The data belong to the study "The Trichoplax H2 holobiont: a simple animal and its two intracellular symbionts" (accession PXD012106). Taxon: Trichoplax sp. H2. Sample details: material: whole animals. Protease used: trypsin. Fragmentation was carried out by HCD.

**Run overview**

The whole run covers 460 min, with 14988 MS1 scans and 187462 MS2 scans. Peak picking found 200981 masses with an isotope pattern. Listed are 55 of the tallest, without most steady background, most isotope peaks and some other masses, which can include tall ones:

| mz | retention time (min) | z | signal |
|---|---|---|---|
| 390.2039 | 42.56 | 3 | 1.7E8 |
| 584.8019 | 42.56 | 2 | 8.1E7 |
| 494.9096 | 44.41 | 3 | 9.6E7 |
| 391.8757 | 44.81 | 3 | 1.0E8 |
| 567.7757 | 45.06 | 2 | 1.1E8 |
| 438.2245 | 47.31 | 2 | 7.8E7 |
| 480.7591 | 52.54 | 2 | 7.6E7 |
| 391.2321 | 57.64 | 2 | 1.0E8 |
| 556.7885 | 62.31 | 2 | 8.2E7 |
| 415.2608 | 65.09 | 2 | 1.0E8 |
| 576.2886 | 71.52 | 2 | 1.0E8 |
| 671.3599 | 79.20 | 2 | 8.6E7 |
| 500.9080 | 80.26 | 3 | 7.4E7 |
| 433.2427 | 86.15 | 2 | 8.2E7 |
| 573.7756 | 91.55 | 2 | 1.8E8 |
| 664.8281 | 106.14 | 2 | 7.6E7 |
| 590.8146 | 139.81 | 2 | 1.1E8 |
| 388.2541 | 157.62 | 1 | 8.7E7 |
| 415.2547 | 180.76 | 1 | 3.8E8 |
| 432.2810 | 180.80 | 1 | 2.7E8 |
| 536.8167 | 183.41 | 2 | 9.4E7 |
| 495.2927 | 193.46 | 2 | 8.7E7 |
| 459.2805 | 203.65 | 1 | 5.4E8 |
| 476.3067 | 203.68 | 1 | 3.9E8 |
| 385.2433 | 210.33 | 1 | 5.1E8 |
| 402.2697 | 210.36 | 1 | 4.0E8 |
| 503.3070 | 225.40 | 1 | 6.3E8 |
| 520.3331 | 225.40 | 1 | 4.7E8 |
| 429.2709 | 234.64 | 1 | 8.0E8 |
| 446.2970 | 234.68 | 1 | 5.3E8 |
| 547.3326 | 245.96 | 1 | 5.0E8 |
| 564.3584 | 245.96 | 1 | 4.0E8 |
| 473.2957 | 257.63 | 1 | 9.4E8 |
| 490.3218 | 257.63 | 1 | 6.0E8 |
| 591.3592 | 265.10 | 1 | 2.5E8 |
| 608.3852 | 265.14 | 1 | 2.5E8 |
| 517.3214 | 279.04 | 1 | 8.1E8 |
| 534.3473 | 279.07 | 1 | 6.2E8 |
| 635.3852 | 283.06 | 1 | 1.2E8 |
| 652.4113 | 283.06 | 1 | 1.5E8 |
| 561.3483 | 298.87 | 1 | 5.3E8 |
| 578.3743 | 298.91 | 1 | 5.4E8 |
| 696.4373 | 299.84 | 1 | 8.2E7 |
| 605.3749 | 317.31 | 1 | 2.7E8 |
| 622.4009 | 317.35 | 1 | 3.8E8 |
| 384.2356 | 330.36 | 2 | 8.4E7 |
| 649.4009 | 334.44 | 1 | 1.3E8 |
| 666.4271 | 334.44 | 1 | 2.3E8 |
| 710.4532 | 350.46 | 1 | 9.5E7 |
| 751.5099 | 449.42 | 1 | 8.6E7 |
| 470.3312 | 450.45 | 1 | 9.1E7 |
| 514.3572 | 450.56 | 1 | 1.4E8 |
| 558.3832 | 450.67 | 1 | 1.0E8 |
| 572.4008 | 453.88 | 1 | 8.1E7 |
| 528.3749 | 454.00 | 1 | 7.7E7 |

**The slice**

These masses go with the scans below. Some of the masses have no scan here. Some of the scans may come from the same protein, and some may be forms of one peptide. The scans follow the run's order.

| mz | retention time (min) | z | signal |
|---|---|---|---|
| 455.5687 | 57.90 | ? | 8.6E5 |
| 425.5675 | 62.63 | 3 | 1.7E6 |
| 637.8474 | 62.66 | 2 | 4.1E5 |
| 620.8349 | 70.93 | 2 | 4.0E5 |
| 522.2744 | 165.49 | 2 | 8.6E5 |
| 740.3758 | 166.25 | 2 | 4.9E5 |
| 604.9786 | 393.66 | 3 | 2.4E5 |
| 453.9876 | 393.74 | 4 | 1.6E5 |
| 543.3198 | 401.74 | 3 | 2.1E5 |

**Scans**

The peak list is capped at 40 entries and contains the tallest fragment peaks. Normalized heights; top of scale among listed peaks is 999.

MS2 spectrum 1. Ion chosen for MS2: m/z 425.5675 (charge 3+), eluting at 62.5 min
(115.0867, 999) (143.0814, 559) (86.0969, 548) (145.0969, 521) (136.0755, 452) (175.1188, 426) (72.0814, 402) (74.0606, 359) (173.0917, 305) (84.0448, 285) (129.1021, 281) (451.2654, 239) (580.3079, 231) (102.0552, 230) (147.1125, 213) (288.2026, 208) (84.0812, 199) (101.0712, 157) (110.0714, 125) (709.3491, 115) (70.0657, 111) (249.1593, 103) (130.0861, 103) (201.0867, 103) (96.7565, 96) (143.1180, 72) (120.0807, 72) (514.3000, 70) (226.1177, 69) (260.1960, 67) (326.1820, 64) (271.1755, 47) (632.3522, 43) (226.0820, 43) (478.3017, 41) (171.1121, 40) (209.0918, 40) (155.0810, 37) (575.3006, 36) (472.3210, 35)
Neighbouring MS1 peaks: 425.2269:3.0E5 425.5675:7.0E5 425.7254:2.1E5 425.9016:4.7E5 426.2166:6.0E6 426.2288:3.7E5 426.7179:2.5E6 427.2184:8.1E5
Peptide: TAVNKEC[+57.0215]ALIR
Confidence in the match: high, 99%
Close rivals: none found
Source protein: AP-1 complex subunit gamma (TRIADDRAFT_50819, B3S7H4, Trichoplax adhaerens)
Peak assignments:
72.0814  immonium V
74.0606  a1
84.0448  immonium E-18
84.0812  immonium K-17
86.0969  immonium L/I
102.0552  immonium E
145.0969  a2
155.0810  b2-18
173.0917  b2
175.1188  y1
271.1755  y2-17
288.2026  y2
472.3210  y4
514.3000  b5
632.3522  y5

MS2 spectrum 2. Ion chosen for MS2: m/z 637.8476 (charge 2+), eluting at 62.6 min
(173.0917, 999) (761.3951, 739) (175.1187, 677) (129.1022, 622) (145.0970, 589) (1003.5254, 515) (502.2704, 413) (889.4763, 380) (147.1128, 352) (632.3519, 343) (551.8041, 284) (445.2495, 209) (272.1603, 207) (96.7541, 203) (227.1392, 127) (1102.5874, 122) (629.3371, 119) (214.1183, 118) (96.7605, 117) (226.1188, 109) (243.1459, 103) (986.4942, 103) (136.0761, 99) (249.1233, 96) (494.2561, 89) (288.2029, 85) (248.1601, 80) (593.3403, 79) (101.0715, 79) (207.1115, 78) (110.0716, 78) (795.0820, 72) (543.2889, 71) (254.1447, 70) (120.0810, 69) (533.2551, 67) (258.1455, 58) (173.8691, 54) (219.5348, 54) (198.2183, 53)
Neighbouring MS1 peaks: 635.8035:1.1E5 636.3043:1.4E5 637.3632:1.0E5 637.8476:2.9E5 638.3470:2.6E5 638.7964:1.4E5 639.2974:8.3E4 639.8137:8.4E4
Same neutral mass as scan 1, in a different charge state and at about the same time. Shared peaks include that scan's b2, y1, y2 and y5.
Peptide: TAVNKEC[+57.0215]ALIR
Confidence in the match: high, 99%
Close rivals: none found
Source protein: AP-1 complex subunit gamma (TRIADDRAFT_50819, B3S7H4, Trichoplax adhaerens)
Peak assignments:
145.0970  a2
173.0917  b2
175.1187  y1
214.1183  int VN
243.1459  int NK
258.1455  int KE
272.1603  b3
288.2029  y2
445.2495  y7^2
502.2704  y8^2
543.2889  y9-17^2
551.8041  y9^2
629.3371  precursor-17^2
632.3519  y5
761.3951  y6
1003.5254  y8

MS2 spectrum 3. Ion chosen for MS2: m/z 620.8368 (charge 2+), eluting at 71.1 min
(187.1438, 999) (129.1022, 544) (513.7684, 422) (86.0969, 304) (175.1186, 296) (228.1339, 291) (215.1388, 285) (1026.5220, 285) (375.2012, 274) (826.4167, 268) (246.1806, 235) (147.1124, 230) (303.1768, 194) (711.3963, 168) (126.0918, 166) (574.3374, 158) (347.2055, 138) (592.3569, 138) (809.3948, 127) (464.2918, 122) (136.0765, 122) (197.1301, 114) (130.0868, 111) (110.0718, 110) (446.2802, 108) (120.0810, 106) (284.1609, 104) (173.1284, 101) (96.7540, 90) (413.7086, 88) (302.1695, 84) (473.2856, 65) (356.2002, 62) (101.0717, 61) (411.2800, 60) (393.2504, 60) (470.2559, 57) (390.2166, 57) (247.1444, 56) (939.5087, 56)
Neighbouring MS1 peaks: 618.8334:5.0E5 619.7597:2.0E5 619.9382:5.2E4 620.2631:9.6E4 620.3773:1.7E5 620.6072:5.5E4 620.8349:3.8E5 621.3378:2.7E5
Peptide: TISIDHTAVQR
Confidence in the match: high, 99%
Close rivals: none found
Source protein: AP-1 complex subunit gamma (TRIADDRAFT_50819, B3S7H4, Trichoplax adhaerens)
Peak assignments:
86.0969  immonium L/I
101.0717  immonium Q
110.0718  immonium H
175.1186  y1
187.1438  a2
197.1301  b2-18
215.1388  b2
228.1339  int VQ
284.1609  b3-18
302.1695  b3
303.1768  y2
356.2002  y6^2
413.7086  y7^2
470.2559  y8^2
473.2856  y4
513.7684  y9^2
574.3374  y5
711.3963  y6
809.3948  y7-17
826.4167  y7
939.5087  y8
1026.5220  y9

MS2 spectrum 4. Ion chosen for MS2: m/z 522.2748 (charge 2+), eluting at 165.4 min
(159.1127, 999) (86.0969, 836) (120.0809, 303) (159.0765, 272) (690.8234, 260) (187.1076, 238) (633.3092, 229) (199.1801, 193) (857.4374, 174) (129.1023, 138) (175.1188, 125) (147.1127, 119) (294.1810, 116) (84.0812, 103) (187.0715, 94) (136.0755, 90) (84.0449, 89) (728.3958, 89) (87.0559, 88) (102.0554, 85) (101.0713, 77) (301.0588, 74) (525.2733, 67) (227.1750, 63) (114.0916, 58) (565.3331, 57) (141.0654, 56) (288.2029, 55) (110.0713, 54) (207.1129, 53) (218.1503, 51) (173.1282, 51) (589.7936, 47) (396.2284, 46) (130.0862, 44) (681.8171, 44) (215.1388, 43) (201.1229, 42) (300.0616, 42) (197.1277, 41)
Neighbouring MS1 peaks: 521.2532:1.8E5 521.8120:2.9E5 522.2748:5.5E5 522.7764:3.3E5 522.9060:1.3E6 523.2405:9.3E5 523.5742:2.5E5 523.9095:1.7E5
Peptide: SVEYSALFK
Confidence in the match: high, 99%
Close rivals: none found
Source protein: AP-1 complex subunit gamma (TRIADDRAFT_50819, B3S7H4, Trichoplax adhaerens)
Peak assignments:
84.0449  immonium E-18
84.0812  immonium K-17
86.0969  immonium L/I
102.0554  immonium E
120.0809  immonium F
129.1023  y1-18
130.0862  y1-17
136.0755  immonium Y
141.0654  int SA-18
147.1127  y1
159.0765  int SA
159.1127  a2
187.1076  b2
294.1810  y2
565.3331  y5
728.3958  y6
857.4374  y7

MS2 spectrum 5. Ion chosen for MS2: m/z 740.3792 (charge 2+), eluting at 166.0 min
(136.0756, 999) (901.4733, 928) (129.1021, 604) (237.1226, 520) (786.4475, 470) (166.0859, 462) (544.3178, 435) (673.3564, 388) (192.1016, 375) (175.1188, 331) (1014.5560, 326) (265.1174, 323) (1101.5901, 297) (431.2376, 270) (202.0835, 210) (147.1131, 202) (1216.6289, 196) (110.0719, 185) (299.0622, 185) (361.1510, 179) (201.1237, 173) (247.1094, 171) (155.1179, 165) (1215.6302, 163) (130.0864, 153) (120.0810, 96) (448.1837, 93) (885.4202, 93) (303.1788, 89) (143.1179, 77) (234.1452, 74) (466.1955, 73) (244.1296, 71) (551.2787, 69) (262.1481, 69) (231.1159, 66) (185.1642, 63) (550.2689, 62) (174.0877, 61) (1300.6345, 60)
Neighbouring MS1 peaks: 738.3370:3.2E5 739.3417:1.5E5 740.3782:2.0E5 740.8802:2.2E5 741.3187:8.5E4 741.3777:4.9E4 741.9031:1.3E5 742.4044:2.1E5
Peptide: YTNSLDLELQQR
Confidence in the match: high, 99%
Close rivals: none found
Source protein: AP-1 complex subunit gamma (TRIADDRAFT_50819, B3S7H4, Trichoplax adhaerens)
Peak assignments:
136.0756  immonium Y
174.0877  int NS-28
175.1188  y1
201.1237  int SL
202.0835  int NS
237.1226  a2
247.1094  b2-18
265.1174  b2
303.1788  y2
361.1510  b3-18
431.2376  y3
448.1837  b4-18
466.1955  b4
544.3178  y4
673.3564  y5
786.4475  y6
901.4733  y7
1014.5560  y8
1101.5901  y9
1215.6302  y10
1216.6289  y10 M+1

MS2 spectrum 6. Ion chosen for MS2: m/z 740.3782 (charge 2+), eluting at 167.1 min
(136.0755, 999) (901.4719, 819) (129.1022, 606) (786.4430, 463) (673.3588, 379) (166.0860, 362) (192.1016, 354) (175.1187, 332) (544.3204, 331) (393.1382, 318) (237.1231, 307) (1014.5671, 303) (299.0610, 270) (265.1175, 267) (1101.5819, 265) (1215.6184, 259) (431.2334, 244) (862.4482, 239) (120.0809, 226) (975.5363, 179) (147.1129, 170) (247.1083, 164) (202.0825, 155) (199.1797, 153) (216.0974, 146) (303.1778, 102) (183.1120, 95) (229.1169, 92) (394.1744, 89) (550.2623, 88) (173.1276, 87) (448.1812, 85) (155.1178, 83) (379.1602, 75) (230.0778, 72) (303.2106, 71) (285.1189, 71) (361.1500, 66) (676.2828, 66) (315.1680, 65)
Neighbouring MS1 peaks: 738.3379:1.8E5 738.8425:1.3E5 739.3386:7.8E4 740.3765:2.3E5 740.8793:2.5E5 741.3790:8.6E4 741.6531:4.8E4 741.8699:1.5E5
Same precursor as scan 5. Shared peaks include that scan's y3, y4, y5, y6, y7, y8, y9 and y10.
Peptide: YTNSLDLELQQR
Confidence in the match: high, 99%
Close rivals: none found
Source protein: AP-1 complex subunit gamma (TRIADDRAFT_50819, B3S7H4, Trichoplax adhaerens)
Peak assignments:
136.0755  immonium Y
175.1187  y1
202.0825  int NS
216.0974  int TN
229.1169  int LD
237.1231  a2
247.1083  b2-18
265.1175  b2
303.1778  y2
315.1680  int NSL
361.1500  b3-18
379.1602  b3
431.2334  y3
448.1812  b4-18
544.3204  y4
673.3588  y5
676.2828  b6-18
786.4430  y6
901.4719  y7
1014.5671  y8
1101.5819  y9
1215.6184  y10

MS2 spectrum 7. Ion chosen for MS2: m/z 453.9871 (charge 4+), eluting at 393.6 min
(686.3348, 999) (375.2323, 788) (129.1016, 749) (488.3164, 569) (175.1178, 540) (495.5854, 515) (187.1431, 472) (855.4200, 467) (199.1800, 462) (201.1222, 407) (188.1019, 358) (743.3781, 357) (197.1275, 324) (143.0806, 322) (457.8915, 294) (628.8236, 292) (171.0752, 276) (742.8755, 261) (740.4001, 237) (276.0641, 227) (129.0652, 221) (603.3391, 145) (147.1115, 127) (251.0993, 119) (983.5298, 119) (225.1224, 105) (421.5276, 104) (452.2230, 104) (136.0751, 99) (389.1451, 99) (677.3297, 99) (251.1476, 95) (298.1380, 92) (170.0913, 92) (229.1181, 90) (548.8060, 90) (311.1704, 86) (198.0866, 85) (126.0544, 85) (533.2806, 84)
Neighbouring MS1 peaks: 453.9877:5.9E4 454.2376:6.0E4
Peptide: NTIIDC[+57.0215]LKDHDISIR
Confidence in the match: high, 99%
Close rivals: none found
Source protein: AP-1 complex subunit gamma (TRIADDRAFT_50819, B3S7H4, Trichoplax adhaerens)
Peak assignments:
175.1178  y1
188.1019  a2
198.0866  b2-18
201.1222  int IS
229.1181  int ID
276.0641  int DC[+57.0215]
311.1704  b3-18
375.2323  y3
389.1451  int IDC[+57.0215]
457.8915  y11^3
488.3164  y4
495.5854  y12^3
533.2806  y13^3
548.8060  y9^2
603.3391  y5
628.8236  y10^2
677.3297  y11-18^2
686.3348  y11^2
740.4001  y6
742.8755  y12^2
743.3781  y12^2 M+1
855.4200  y7
983.5298  y8

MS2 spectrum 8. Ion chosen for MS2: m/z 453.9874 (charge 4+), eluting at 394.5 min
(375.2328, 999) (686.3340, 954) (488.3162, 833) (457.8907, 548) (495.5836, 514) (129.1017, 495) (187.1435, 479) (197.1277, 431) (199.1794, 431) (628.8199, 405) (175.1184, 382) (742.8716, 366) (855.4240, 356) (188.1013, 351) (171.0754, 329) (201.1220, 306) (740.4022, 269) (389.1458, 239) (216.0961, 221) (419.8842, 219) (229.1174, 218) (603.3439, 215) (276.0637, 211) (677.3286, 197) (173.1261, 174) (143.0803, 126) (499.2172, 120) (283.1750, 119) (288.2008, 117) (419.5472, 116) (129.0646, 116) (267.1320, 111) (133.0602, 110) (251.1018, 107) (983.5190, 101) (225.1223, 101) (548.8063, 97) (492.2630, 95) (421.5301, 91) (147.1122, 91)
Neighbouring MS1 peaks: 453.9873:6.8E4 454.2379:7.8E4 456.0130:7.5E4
The same precursor as scan 7. The peaks in common include scan 7's y7, y8, y9^2, y10^2, y11^2, y11^3, y12^2 and y12^3.
Peptide: NTIIDC[+57.0215]LKDHDISIR
Confidence in the match: high, 99%
Close rivals: none found
Source protein: AP-1 complex subunit gamma (TRIADDRAFT_50819, B3S7H4, Trichoplax adhaerens)
Peak assignments:
173.1261  int IS-28
175.1184  y1
188.1013  a2
201.1220  int IS
216.0961  b2
229.1174  int ID
276.0637  int DC[+57.0215]
288.2008  y2
375.2328  y3
389.1458  int IDC[+57.0215]
419.5472  y10^3
457.8907  y11^3
488.3162  y4
492.2630  y8^2
495.5836  y12^3
548.8063  y9^2
603.3439  y5
628.8199  y10^2
677.3286  y11-18^2
686.3340  y11^2
740.4022  y6
742.8716  y12^2
855.4240  y7
983.5190  y8

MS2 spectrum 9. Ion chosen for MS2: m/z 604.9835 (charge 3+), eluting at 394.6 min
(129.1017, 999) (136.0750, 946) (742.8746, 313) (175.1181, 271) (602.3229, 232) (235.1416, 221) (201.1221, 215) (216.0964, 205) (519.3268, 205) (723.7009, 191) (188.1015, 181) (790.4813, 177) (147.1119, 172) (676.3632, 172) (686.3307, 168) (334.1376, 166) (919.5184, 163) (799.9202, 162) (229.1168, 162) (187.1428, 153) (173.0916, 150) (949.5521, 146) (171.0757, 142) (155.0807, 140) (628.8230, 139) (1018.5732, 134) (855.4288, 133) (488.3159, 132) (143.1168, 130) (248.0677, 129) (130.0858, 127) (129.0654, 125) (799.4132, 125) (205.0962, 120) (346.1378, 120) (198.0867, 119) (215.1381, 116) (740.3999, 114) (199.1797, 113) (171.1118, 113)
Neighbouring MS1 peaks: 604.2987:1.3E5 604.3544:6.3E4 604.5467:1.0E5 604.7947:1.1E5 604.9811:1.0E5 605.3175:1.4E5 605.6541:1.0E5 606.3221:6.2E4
Same neutral mass as scan 8, in a different charge state and at about the same time. Shared peaks include scan 8's b2, y1, y4, y6, y7, y10^2, y11^2 and y12^2.
Peptide: NTIIDC[+57.0215]LKDHDISIR
Confidence in the match: high, 99%
Close rivals: none found
Source protein: AP-1 complex subunit gamma (TRIADDRAFT_50819, B3S7H4, Trichoplax adhaerens)
Peak assignments:
175.1181  y1
188.1015  a2
198.0867  b2-18
216.0964  b2
488.3159  y4
628.8230  y10^2
686.3307  y11^2
740.3999  y6
742.8746  y12^2
799.4132  y13^2
799.9202  y13^2 M+1
855.4288  y7

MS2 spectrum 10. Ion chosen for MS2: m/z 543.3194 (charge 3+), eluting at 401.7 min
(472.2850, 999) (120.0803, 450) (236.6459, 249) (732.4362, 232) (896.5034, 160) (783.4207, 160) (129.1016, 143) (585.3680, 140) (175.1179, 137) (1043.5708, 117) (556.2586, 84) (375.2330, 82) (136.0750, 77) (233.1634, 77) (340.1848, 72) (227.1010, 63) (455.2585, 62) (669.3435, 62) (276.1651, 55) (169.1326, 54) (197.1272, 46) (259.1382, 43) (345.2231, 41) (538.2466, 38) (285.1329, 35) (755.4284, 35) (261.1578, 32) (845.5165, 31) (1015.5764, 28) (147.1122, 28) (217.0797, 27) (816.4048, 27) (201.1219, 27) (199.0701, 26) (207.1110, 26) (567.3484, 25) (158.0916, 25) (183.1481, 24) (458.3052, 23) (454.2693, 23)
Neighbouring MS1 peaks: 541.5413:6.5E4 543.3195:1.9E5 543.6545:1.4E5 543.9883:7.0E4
Peptide: KVPELSEIFIPVTR
Confidence in the match: high, 99%
Close rivals: none found
Source protein: AP-1 complex subunit gamma (TRIADDRAFT_50819, B3S7H4, Trichoplax adhaerens)
Peak assignments:
120.0803  immonium F
158.0916  y1-17
169.1326  int VP-28
175.1179  y1
197.1272  int VP
199.0701  int SE-18
201.1219  int LS
217.0797  int SE
227.1010  int PE
233.1634  int IF-28
236.6459  y4^2
259.1382  y2-17
261.1578  int IF
276.1651  y2
340.1848  int PEL
375.2330  y3
455.2585  y4-17
472.2850  y4
556.2586  int PELSE
567.3484  b5
585.3680  y5
669.3435  int PELSEI
732.4362  y6
755.4284  a7
783.4207  b7
845.5165  y7
896.5034  b8
1015.5764  a9
1043.5708  b9

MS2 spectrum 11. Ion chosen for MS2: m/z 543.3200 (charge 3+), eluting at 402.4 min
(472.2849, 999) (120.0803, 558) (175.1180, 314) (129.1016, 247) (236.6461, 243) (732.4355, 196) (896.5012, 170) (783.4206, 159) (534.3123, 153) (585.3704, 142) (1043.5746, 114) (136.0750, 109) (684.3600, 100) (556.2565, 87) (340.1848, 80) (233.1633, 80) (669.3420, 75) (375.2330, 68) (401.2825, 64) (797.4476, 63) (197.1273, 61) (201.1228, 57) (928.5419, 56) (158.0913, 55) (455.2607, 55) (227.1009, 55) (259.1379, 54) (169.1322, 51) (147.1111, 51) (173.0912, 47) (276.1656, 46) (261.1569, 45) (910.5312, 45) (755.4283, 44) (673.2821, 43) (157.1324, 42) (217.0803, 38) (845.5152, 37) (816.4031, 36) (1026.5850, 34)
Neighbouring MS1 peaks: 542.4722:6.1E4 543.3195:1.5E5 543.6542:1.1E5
Same precursor as scan 10. The peaks in common include scan 10's y1, y2, y3, y4, y4^2, y5, y6 and y7.
Peptide: KVPELSEIFIPVTR
Confidence in the match: high, 99%
Close rivals: none found
Source protein: AP-1 complex subunit gamma (TRIADDRAFT_50819, B3S7H4, Trichoplax adhaerens)
Peak assignments:
120.0803  immonium F
158.0913  y1-17
169.1322  int VP-28
175.1180  y1
197.1273  int VP
201.1228  int LS
217.0803  int SE
227.1009  int PE
233.1633  int IF-28
236.6461  y4^2
259.1379  y2-17
261.1569  int IF
276.1656  y2
340.1848  int PEL
375.2330  y3
455.2607  y4-17
472.2849  y4
556.2565  int PELSE
585.3704  y5
669.3420  int PELSEI
732.4355  y6
755.4283  a7
783.4206  b7
845.5152  y7
896.5012  b8
1043.5746  b9

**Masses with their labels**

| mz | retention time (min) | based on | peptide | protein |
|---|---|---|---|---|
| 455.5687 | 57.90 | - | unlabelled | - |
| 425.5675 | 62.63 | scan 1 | TAVNKEC[+57.0215]ALIR | AP-1 complex subunit gamma (B3S7H4) |
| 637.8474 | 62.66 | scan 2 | TAVNKEC[+57.0215]ALIR | AP-1 complex subunit gamma (B3S7H4) |
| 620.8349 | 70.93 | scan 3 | TISIDHTAVQR | AP-1 complex subunit gamma (B3S7H4) |
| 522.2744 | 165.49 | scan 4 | SVEYSALFK | AP-1 complex subunit gamma (B3S7H4) |
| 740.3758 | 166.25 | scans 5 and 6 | YTNSLDLELQQR | AP-1 complex subunit gamma (B3S7H4) |
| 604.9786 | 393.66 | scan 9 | NTIIDC[+57.0215]LKDHDISIR | AP-1 complex subunit gamma (B3S7H4) |
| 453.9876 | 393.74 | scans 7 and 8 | NTIIDC[+57.0215]LKDHDISIR | AP-1 complex subunit gamma (B3S7H4) |
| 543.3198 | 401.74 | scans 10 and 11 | KVPELSEIFIPVTR | AP-1 complex subunit gamma (B3S7H4) |

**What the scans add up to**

- Scans 1, 2, 3, 4, 5, 6, 7, 8, 9, 10 and 11: 6 peptides of AP-1 complex subunit gamma (TRIADDRAFT_50819, B3S7H4, Trichoplax adhaerens). These scans cover residues 25-35, 167-180, 335-345, 348-362 and 550-570 of its 775 residues.